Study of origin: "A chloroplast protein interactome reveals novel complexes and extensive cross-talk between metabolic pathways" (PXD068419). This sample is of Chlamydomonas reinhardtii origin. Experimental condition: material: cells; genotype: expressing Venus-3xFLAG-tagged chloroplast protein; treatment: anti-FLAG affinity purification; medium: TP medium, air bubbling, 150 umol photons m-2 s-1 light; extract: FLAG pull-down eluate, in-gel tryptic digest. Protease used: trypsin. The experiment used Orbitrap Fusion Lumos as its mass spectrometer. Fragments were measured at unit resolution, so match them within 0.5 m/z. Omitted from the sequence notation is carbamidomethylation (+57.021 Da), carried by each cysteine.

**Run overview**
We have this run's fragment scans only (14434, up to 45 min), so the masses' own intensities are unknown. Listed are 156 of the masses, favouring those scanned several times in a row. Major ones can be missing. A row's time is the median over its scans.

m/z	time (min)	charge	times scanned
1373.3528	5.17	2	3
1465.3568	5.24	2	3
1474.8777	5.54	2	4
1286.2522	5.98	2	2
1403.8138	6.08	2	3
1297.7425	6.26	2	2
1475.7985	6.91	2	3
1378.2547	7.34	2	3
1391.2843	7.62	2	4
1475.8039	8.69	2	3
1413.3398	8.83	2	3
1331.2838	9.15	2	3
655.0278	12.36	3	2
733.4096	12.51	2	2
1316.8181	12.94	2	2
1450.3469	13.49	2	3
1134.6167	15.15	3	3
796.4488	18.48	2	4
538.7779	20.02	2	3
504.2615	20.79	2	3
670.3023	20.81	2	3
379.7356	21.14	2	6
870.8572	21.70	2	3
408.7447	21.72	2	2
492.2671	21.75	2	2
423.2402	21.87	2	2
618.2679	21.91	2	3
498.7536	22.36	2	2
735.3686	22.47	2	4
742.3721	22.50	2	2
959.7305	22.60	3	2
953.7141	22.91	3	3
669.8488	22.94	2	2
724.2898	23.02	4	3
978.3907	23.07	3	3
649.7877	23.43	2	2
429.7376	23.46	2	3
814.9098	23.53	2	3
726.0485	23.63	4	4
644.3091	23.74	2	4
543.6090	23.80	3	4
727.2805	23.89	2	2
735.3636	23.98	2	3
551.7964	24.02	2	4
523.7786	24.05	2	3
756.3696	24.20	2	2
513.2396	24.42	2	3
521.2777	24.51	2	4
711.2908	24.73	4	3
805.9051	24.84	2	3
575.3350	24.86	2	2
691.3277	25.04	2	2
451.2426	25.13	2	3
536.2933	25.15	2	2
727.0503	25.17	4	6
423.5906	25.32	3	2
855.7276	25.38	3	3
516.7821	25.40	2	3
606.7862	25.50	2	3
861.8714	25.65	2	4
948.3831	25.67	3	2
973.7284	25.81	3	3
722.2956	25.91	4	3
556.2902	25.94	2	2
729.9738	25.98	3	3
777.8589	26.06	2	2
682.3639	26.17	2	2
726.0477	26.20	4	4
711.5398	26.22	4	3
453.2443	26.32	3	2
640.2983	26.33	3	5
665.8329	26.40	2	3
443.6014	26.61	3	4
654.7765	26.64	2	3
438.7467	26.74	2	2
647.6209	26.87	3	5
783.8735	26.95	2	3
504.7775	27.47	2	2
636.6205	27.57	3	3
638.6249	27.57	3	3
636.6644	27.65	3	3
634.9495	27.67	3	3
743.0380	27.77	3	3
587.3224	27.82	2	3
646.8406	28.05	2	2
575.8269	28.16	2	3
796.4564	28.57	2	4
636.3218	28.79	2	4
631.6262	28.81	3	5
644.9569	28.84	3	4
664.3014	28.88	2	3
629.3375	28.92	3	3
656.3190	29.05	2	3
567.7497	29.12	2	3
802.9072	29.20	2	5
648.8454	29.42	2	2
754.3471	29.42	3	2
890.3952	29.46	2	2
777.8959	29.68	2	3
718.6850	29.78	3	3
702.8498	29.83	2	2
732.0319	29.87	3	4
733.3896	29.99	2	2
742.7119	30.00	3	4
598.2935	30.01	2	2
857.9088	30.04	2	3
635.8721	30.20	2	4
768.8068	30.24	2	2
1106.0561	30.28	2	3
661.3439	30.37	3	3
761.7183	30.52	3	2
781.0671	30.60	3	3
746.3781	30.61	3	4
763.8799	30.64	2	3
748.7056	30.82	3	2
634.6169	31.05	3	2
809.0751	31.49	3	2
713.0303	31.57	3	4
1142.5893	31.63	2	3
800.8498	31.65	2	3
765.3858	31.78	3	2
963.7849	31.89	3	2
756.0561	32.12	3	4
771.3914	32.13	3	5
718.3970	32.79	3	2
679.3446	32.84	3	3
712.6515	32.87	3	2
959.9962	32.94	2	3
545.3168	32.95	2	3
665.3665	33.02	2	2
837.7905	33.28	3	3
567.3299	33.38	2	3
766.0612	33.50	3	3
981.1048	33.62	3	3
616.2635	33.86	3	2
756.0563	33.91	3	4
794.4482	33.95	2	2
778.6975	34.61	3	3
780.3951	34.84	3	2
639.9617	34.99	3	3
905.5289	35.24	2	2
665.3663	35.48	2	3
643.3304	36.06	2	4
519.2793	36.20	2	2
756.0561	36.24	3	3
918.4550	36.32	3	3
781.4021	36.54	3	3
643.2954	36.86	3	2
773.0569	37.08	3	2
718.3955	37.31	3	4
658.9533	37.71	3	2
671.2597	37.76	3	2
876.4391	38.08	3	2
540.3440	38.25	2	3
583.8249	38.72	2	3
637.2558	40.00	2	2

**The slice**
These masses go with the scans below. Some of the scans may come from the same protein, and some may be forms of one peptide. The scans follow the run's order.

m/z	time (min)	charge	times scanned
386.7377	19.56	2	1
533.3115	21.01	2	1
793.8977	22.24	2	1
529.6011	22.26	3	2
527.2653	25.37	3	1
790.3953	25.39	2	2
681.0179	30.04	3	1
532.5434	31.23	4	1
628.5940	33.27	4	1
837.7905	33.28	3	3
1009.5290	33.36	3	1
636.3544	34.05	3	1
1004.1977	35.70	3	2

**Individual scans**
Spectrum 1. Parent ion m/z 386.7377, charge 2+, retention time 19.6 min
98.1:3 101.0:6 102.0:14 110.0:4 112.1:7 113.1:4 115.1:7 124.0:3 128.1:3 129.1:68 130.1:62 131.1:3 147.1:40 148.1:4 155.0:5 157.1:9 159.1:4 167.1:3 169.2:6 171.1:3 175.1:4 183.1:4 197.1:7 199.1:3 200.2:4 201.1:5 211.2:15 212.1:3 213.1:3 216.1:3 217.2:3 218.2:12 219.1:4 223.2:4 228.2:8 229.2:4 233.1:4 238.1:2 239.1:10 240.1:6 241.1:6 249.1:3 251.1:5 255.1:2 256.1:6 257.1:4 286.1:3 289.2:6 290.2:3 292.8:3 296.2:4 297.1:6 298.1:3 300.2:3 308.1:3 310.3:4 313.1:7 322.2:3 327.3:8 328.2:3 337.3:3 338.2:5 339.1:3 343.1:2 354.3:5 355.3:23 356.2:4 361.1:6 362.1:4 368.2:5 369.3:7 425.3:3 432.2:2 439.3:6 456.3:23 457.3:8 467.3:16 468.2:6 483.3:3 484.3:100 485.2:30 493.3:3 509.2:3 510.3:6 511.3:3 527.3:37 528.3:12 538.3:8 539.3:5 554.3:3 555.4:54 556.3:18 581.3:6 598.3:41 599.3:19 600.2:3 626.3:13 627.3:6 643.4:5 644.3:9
Fragment annotation:
147.1  y1
218.2  y2
289.2  y3
256.1  b2
355.3  b3
484.3  b4
555.4  b5
626.3  b6
239.1  b2-NH3
337.3  b3-H2O
338.2  b3-NH3
467.3  b4-NH3
538.3  b5-NH3
129.1  a1
228.2  a2
327.3  a3
456.3  a4
356.2  b3 iso1
468.2  b4-NH3 iso1
485.2  b4 iso1
556.3  b5 iso1
627.3  b6 iso1
Interpretation: RVVEAAK
P(correct): 0.70

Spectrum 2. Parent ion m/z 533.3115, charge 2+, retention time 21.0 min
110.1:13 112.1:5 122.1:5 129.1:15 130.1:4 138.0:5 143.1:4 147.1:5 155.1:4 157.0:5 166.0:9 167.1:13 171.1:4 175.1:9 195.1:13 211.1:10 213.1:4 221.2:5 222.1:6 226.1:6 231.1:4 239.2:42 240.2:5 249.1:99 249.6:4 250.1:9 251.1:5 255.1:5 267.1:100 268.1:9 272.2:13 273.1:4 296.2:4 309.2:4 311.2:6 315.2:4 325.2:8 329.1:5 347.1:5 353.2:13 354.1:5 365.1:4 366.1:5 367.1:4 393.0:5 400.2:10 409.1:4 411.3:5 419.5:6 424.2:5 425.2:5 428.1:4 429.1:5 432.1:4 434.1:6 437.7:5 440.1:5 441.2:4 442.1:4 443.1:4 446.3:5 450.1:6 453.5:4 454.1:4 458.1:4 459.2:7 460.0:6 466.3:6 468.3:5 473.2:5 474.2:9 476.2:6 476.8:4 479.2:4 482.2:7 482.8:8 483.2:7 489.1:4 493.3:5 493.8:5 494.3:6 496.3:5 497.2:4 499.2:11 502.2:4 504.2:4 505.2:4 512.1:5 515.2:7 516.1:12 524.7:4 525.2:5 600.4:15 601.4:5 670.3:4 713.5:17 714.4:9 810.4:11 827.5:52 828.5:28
Fragment annotation:
175.1  y1
272.2  y2
400.2  y3
499.2  y4
600.4  y5
713.5  y6
827.5  y7
239.2  b2
353.2  b3
466.3  b4
810.4  y7-NH3
221.2  b2-H2O
211.1  a2
325.2  a3
110.1  imm(H)
601.4  y5 iso1
714.4  y6 iso1
828.5  y7 iso1
Interpretation: THNLTVKPR
P(correct): 0.99

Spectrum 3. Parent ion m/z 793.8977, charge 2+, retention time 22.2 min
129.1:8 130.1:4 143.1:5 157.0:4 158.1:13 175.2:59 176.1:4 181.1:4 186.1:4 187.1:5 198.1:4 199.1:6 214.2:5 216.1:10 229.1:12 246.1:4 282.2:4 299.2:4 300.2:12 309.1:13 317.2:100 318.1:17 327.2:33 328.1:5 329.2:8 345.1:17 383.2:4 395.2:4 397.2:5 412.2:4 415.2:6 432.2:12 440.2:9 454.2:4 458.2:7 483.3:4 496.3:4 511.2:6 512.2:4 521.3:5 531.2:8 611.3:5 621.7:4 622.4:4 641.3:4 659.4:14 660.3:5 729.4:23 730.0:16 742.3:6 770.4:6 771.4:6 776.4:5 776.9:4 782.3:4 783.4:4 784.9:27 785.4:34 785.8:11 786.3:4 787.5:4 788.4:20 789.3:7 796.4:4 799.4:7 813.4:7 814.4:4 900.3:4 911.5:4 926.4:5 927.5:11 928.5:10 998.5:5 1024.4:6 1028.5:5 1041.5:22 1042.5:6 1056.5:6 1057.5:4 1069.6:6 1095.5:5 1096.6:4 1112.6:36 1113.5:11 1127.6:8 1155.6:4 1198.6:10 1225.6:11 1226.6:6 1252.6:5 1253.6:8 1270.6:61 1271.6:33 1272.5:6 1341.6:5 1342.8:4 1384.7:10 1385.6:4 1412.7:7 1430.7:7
Fragment annotation:
175.2  y1
246.1  y2
432.2  y4
531.2  y5
659.4  y6
788.4  y7
729.4  y13^2
345.1  b3
458.2  b4
799.4  b7
928.5  b8
1056.5  b9
1155.6  b10
1270.6  b11
1341.6  b12
1412.7  b13
158.1  y1-NH3
229.1  y2-NH3
299.2  y3-H2O
300.2  y3-NH3
415.2  y4-NH3
641.3  y6-H2O
770.4  y7-H2O
926.4  y8-H2O
927.5  y8-NH3
1041.5  y9-NH3
1112.6  y10-NH3
1225.6  y11-NH3
199.1  b2-H2O
327.2  b3-H2O
440.2  b4-H2O
511.2  b5-H2O
782.3  b7-NH3
911.5  b8-NH3
1252.6  b11-H2O
1253.6  b11-NH3
1028.5  a9
1127.6  a10
1384.7  a13
317.2  y3 or a3
784.9  p-H2O^2
660.3  y6 iso1
789.3  y7 iso1
1042.5  y9-NH3 iso1
1057.5  b9 iso1
1113.5  y10-NH3 iso1
1226.6  y11-NH3 iso1
1271.6  b11 iso1
1342.8  b12 iso1
Interpretation: ESQLANREQVDAAR
P(correct): 0.99

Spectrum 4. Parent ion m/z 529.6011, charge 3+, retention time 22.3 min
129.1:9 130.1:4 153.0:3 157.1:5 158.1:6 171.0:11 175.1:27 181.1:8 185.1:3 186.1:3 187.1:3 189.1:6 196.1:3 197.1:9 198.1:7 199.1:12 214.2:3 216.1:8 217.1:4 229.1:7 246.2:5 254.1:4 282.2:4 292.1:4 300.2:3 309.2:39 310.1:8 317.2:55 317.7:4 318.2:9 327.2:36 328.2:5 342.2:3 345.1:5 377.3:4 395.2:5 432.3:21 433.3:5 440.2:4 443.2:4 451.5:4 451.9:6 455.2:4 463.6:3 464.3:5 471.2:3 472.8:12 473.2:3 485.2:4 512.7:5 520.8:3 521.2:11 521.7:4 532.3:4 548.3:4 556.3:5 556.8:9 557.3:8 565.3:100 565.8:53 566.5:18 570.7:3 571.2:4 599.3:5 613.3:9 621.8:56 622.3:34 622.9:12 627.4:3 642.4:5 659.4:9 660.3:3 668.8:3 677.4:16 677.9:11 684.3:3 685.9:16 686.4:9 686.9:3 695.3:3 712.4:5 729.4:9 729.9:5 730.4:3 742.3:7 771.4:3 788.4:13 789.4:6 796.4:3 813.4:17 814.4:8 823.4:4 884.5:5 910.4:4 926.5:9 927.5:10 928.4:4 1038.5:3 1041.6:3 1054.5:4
Same neutral mass as scan 3, at another charge and at about the same time. Recurring here: scan 3's b3, y1, y2, y4, y6, y7 and y13^2.
Fragment annotation:
175.1  y1
246.2  y2
317.2  y3
432.3  y4
659.4  y6
788.4  y7
472.8  y8^2
565.3  y10^2
621.8  y11^2
685.9  y12^2
729.4  y13^2
345.1  b3
158.1  y1-NH3
229.1  y2-NH3
300.2  y3-NH3
642.4  y6-NH3
926.5  y8-H2O
927.5  y8-NH3
199.1  b2-H2O
327.2  b3-H2O
440.2  b4-H2O
1038.5  b9-H2O
189.1  a2
521.2  y9-NH3^2 or y9-H2O^2
556.8  y10-NH3^2 or y10-H2O^2
613.3  y11-NH3^2 or y11-H2O^2
433.3  y4 iso1
660.3  y6 iso1
789.4  y7 iso1
Interpretation: ESQLANREQVDAAR
P(correct): 0.99

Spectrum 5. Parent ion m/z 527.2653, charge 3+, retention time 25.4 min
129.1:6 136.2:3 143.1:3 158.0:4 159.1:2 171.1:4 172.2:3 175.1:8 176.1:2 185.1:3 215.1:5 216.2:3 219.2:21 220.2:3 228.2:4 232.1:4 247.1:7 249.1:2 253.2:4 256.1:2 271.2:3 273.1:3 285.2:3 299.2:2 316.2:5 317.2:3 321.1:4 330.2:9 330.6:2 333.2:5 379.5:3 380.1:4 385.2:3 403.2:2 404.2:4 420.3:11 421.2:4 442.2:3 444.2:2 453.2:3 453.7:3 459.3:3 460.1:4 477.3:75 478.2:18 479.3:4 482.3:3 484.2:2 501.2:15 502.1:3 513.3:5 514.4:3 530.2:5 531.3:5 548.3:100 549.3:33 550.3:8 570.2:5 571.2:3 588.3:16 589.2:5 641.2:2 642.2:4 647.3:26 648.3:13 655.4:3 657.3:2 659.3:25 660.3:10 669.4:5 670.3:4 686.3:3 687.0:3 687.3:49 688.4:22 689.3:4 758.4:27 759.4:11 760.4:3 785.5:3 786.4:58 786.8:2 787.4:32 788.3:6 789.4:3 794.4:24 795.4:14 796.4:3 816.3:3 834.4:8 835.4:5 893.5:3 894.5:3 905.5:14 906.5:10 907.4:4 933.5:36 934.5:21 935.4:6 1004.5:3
Fragment annotation:
175.1  y1
232.1  y2
333.2  y3
420.3  y4
477.3  y5
548.3  y6
647.3  y7
794.4  y8
893.5  y9
271.2  b3
501.2  b5
588.3  b6
687.3  b7
786.4  b8
933.5  b9
253.2  b3-H2O
484.2  b5-NH3
570.2  b6-H2O
659.3  a7
421.2  y4 iso1
478.2  y5 iso1
502.1  b5 iso1
549.3  y6 iso1
589.2  b6 iso1
648.3  y7 iso1
688.4  b7 iso1
795.4  y8 iso1
934.5  b9 iso1
Interpretation: GGRDDSVVFVAGSTGR
P(correct): 0.99

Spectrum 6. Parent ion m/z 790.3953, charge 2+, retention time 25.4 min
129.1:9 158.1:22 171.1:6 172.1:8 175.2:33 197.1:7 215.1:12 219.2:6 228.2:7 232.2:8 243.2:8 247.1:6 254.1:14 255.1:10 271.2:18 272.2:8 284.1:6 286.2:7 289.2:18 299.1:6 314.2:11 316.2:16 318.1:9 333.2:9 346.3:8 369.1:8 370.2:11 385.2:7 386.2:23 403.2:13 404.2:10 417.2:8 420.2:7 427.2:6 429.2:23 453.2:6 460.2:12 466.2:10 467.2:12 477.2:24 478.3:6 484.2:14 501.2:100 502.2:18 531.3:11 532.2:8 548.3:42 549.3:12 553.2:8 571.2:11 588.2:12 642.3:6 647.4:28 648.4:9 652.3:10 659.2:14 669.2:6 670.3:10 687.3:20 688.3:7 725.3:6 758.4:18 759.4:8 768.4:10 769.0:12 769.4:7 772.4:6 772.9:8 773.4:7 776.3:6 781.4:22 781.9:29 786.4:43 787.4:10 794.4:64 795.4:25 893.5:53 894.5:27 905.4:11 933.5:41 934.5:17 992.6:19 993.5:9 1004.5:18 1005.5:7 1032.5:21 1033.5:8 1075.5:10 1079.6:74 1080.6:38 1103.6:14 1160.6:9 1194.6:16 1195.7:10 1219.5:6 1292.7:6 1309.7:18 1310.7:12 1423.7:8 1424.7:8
Same neutral mass as scan 5, in a different charge state and at about the same time. The peaks in common include that scan's y2, y3, y4, y5, y6, y7, y8 and y9.
Fragment annotation:
175.2  y1
232.2  y2
333.2  y3
420.2  y4
477.2  y5
548.3  y6
647.4  y7
794.4  y8
893.5  y9
992.6  y10
1079.6  y11
1194.6  y12
1309.7  y13
271.2  b3
386.2  b4
501.2  b5
588.2  b6
687.3  b7
786.4  b8
933.5  b9
1032.5  b10
1103.6  b11
1160.6  b12
158.1  y1-NH3
215.1  y2-NH3
316.2  y3-NH3
403.2  y4-NH3
460.2  y5-NH3
776.3  y8-H2O
1292.7  y13-NH3
254.1  b3-NH3
369.1  b4-NH3
484.2  b5-NH3
571.2  b6-NH3
669.2  b7-H2O
670.3  b7-NH3
768.4  b8-H2O
243.2  a3
758.4  a8
905.4  a9
1004.5  a10
1075.5  a11
1219.5  a13
531.3  y6-NH3 or y11-H2O^2
781.4  p-H2O^2
478.3  y5 iso1
502.2  b5 iso1
549.3  y6 iso1
648.4  y7 iso1
688.3  b7 iso1
787.4  b8 iso1
795.4  y8 iso1
894.5  y9 iso1
934.5  b9 iso1
993.5  y10 iso1
1033.5  b10 iso1
1080.6  y11 iso1
1195.7  y12 iso1
1310.7  y13 iso1
Interpretation: GGRDDSVVFVAGSTGR
P(correct): 0.99

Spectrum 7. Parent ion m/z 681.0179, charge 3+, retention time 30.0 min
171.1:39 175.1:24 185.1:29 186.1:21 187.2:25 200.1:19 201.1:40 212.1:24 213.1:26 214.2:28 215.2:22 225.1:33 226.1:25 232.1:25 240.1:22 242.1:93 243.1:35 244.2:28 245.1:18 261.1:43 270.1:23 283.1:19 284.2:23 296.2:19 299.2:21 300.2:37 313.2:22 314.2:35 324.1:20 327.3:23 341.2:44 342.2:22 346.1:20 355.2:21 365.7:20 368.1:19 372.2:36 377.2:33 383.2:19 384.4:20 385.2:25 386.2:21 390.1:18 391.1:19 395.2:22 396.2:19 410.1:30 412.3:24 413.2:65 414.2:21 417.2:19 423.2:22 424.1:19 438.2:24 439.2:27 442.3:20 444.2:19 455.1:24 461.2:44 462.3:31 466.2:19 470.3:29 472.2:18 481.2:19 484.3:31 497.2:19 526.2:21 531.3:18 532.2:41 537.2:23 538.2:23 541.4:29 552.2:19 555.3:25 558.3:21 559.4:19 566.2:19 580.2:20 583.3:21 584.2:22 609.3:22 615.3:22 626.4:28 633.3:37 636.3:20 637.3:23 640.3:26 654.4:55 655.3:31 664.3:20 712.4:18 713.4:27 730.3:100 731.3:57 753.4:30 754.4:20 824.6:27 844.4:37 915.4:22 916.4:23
Fragment annotation:
261.1  y2
390.1  y3
461.2  y4
532.2  y5
633.3  y6
730.3  y7
844.4  y8
915.4  y9
538.2  y10^2
609.3  y12^2
242.1  b2
341.2  b3
412.3  b4
541.4  b5
654.4  b6
753.4  b7
824.6  b8
484.3  b10^2
615.3  y6-H2O
712.4  y7-H2O
713.4  y7-NH3
225.1  b2-NH3
395.2  b4-NH3
637.3  b6-NH3
655.3  b6 iso1
731.3  y7 iso1
Interpretation: LQVAELVAAACANPTAAENK
P(correct): 0.99

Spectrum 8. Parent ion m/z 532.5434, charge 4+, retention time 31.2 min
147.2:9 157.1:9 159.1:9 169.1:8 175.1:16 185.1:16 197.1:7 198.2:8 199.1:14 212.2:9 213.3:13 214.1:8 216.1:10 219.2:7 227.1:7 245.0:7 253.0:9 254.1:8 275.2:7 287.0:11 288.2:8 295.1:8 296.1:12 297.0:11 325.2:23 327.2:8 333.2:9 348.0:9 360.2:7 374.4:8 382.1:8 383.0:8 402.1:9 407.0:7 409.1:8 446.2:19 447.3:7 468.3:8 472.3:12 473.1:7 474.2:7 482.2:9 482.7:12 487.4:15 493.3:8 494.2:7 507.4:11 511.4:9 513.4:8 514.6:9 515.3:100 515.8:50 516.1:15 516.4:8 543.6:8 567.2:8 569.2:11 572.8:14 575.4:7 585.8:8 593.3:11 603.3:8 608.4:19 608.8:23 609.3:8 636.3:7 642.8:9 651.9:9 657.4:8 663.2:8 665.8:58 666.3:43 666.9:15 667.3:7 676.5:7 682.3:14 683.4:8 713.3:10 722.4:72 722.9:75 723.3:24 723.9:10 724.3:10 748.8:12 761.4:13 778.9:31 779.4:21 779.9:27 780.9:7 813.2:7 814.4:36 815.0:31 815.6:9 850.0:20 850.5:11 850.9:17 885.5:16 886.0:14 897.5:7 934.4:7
Fragment annotation:
175.1  y1
333.2  y3
446.2  y4
575.4  y5
515.3  y9^2
572.8  y10^2
608.4  y11^2
665.8  y12^2
722.4  y13^2
778.9  y14^2
814.4  y15^2
850.0  y16^2
885.5  y17^2
159.1  b2
287.0  b3
157.1  y1-H2O
482.2  b6-H2O or y13^3
447.3  y4 iso1
Interpretation: ASQAAAALLDADKRVAELSAR
P(correct): 0.99

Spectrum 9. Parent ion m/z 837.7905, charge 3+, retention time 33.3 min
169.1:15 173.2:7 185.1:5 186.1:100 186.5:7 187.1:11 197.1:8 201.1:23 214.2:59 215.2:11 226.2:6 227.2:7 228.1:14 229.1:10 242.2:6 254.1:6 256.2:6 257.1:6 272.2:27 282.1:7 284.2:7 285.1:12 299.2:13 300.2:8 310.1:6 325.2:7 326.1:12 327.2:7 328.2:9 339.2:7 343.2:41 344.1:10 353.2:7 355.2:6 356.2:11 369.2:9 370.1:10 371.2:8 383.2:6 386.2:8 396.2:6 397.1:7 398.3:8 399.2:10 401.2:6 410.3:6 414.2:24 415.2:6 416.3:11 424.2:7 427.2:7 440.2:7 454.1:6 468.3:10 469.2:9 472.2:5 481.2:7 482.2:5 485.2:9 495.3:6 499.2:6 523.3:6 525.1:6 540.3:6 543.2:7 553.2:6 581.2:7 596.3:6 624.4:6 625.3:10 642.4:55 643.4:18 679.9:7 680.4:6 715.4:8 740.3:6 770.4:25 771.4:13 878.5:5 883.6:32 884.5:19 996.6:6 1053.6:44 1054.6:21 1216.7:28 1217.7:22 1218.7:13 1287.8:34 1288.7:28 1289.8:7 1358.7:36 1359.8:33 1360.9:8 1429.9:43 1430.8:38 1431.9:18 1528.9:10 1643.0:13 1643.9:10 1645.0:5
Fragment annotation:
416.3  y3
642.4  y5
770.4  y6
883.6  y7
996.6  y8
1053.6  y9
1216.7  y10
1287.8  y11
1358.7  y12
679.9  y12^2
1429.9  y13
715.4  y13^2
1528.9  y14
1643.0  y15
878.5  y16^2
214.2  b2
343.2  b3
414.2  b4
485.2  b5
398.3  y3-H2O
399.2  y3-NH3
624.4  y5-H2O
625.3  y5-NH3
197.1  b2-NH3
325.2  b3-H2O
326.1  b3-NH3
396.2  b4-H2O
397.1  b4-NH3
468.3  b5-NH3
596.3  b6-H2O
186.1  a2
386.2  a4 or y6^2
415.2  b4 iso1
643.4  y5 iso1
771.4  y6 iso1
884.5  y7 iso1
1217.7  y10 iso1
1288.7  y11 iso1
1359.8  y12 iso1
1430.8  y13 iso1
1643.9  y15 iso1
Interpretation: NVEAAEAALNVAAAYGIIKPEQLR
P(correct): 0.99

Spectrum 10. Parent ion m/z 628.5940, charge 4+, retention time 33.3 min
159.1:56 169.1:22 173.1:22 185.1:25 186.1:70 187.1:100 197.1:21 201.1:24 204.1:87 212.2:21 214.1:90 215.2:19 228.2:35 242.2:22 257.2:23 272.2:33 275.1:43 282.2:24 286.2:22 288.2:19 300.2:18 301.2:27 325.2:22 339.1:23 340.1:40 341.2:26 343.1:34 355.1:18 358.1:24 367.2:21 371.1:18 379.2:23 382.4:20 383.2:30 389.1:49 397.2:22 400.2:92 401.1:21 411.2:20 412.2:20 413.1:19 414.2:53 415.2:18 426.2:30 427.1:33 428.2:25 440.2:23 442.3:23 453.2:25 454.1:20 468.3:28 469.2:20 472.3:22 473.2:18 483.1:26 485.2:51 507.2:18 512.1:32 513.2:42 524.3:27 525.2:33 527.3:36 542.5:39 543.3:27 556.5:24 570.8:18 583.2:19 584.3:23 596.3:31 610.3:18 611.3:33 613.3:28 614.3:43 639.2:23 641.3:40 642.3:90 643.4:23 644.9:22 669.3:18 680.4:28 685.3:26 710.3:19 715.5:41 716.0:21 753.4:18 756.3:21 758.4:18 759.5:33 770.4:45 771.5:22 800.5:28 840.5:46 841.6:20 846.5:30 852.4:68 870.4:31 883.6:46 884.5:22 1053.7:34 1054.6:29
The same neutral mass as scan 9, at another charge and at about the same time. Recurring here: scan 9's b3, b4, b5, y5, y6, y7, y9 and y13^2.
Fragment annotation:
288.2  y2
642.3  y5
770.4  y6
883.6  y7
442.3  y7^2
1053.7  y9
715.5  y13^2
214.1  b2
343.1  b3
414.2  b4
485.2  b5
614.3  b6
685.3  b7
756.3  b8
758.4  b16^2
197.1  b2-NH3
397.2  b4-NH3
596.3  b6-H2O
186.1  a2
527.3  y9^2 or y4-H2O
415.2  b4 iso1
643.4  y5 iso1
771.5  y6 iso1
884.5  y7 iso1
Interpretation: NVEAAEAALNVAAAYGIIKPEQLR
P(correct): 0.98

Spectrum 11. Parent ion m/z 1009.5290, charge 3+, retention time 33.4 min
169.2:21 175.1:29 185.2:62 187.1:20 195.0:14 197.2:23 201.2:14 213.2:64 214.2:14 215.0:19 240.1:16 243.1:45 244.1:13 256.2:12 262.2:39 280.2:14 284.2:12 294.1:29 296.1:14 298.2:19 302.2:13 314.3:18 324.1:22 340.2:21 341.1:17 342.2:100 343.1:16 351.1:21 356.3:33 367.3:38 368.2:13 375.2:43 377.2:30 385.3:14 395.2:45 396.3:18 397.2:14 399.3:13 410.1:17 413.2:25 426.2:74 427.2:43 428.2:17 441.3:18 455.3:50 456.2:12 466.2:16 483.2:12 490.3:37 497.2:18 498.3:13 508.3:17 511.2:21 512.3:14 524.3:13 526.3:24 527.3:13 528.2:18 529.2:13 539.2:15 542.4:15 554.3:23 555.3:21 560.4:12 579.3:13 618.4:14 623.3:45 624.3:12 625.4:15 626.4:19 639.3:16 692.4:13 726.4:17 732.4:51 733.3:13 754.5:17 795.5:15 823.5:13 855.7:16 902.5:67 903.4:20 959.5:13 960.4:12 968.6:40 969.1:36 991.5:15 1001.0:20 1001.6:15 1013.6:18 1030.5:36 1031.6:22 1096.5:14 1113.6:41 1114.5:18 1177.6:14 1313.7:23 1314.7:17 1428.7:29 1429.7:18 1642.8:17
Fragment annotation:
175.1  y1
262.2  y2
375.2  y3
490.3  y4
618.4  y5
732.4  y6
902.5  y8
1030.5  y9
1177.6  y10
1001.0  y18^2
213.2  b2
342.2  b3
455.3  b4
554.3  b5
625.4  b6
754.5  b7
1013.6  y9-NH3
185.2  a2
314.3  a3
526.3  a5
456.2  b4 iso1
733.3  y6 iso1
1031.6  y9 iso1
Interpretation: VLELVAETTAPPVTLDSLM(ox)QGINQDISR
P(correct): 0.99

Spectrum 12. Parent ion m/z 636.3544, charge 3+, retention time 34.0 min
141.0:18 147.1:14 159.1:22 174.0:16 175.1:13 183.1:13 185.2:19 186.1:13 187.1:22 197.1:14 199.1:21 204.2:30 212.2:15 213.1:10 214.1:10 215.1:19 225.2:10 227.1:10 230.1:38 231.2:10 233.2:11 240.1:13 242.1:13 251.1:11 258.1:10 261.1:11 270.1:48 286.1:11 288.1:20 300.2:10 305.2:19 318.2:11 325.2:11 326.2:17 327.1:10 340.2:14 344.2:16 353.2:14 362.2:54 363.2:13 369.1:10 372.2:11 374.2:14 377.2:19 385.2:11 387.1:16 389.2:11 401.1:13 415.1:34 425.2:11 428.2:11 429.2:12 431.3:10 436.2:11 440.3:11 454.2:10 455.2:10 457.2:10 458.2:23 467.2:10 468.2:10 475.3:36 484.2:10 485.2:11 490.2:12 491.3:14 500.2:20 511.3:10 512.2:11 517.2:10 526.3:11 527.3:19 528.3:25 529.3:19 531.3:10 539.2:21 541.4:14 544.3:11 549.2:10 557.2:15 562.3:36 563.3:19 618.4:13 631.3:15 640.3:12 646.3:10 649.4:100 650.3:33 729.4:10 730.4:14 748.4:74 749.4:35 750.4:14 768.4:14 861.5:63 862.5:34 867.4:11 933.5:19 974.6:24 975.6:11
Fragment annotation:
147.1  y1
204.2  y2
305.2  y3
362.2  y4
475.3  y5
562.3  y6
649.4  y7
748.4  y8
861.5  y9
431.3  y9^2
974.6  y10
159.1  b2
288.1  b3
401.1  b4
557.2  b6
933.5  b9
467.2  b9^2
187.1  y2-NH3
344.2  y4-H2O
544.3  y6-H2O
631.3  y7-H2O
730.4  y8-H2O
141.0  b2-H2O
270.1  b3-H2O
768.4  b8-H2O
363.2  y4 iso1
650.3  y7 iso1
749.4  y8 iso1
862.5  y9 iso1
975.6  y10 iso1
Interpretation: ASELGVTQFLLVSSLGTGK
P(correct): 0.99

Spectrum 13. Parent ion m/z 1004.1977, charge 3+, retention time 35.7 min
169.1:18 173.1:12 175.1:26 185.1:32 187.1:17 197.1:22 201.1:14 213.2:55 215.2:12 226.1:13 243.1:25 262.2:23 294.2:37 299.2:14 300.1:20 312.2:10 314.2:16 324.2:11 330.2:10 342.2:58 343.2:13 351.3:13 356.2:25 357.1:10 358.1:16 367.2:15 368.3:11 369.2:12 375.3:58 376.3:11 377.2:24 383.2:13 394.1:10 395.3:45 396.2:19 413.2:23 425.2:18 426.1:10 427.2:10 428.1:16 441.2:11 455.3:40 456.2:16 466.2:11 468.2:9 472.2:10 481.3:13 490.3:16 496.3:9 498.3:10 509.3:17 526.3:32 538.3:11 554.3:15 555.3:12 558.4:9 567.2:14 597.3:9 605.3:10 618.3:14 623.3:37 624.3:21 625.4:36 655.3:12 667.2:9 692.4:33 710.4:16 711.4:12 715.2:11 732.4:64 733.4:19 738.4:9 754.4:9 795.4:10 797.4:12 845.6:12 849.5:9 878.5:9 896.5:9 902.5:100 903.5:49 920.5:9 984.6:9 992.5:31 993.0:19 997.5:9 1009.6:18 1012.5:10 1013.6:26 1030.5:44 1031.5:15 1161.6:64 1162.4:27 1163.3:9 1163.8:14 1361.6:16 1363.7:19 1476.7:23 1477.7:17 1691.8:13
Against scan 11, the neutral mass is about 15.99 Da lighter. Recurring here: scan 11's y1, y2, y3, y4, y5, y6, y8 and y9. Shifted by that mass: that scan's y10 to 1161.6.
Fragment annotation:
175.1  y1
262.2  y2
375.3  y3
490.3  y4
618.3  y5
732.4  y6
845.6  y7
902.5  y8
1030.5  y9
1161.6  y10
1361.6  y12
1476.7  y13
795.4  y14^2
992.5  y18^2
213.2  b2
342.2  b3
455.3  b4
554.3  b5
625.4  b6
754.4  b7
472.2  y4-H2O
1012.5  y9-H2O
324.2  b3-H2O
1009.6  b10-H2O
185.1  a2
314.2  a3
526.3  a5
376.3  y3 iso1
456.2  b4 iso1
733.4  y6 iso1
903.5  y8 iso1
1031.5  y9 iso1
1477.7  y13 iso1
Interpretation: VLELVAETTAPPVTLDSLMQGINQDISR
P(correct): 0.99

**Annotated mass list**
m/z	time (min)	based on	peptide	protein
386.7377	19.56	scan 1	RVVEAAK (uncertain)	NAD(P)-binding domain-containing protein (A0A2K3DN68), if the peptide is right
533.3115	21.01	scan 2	THNLTVKPR	NAD(P)-binding domain-containing protein (A0A2K3DN68)
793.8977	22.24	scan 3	ESQLANREQVDAAR	NAD(P)-binding domain-containing protein (A0A2K3DN68)
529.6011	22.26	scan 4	ESQLANREQVDAAR	NAD(P)-binding domain-containing protein (A0A2K3DN68)
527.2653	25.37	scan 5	GGRDDSVVFVAGSTGR	NAD(P)-binding domain-containing protein (A0A2K3DN68)
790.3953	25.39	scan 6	GGRDDSVVFVAGSTGR	NAD(P)-binding domain-containing protein (A0A2K3DN68)
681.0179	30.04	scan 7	LQVAELVAAACANPTAAENK	NAD(P)-binding domain-containing protein (A0A2K3DN68)
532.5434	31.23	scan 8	ASQAAAALLDADKRVAELSAR	NAD(P)-binding domain-containing protein (A0A2K3DN68)
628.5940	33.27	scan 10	NVEAAEAALNVAAAYGIIKPEQLR	NAD(P)-binding domain-containing protein (A0A2K3DN68)
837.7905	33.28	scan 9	NVEAAEAALNVAAAYGIIKPEQLR	NAD(P)-binding domain-containing protein (A0A2K3DN68)
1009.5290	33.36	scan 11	VLELVAETTAPPVTLDSLM(ox)QGINQDISR	NAD(P)-binding domain-containing protein (A0A2K3DN68)
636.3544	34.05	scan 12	ASELGVTQFLLVSSLGTGK	NAD(P)-binding domain-containing protein (A0A2K3DN68)
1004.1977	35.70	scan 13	VLELVAETTAPPVTLDSLMQGINQDISR	NAD(P)-binding domain-containing protein (A0A2K3DN68)

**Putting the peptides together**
- Scans 2, 3, 4, 5, 6, 7, 8, 9, 10, 11, 12 and 13: 8 peptides of NAD(P)-binding domain-containing protein (CHLRE_06g269050v5, A0A2K3DN68). These scans cover residues 90-105, 127-150, 207-225, 275-283, 294-355 and 365-385 of its 898 residues. Scan 1 may belong here too.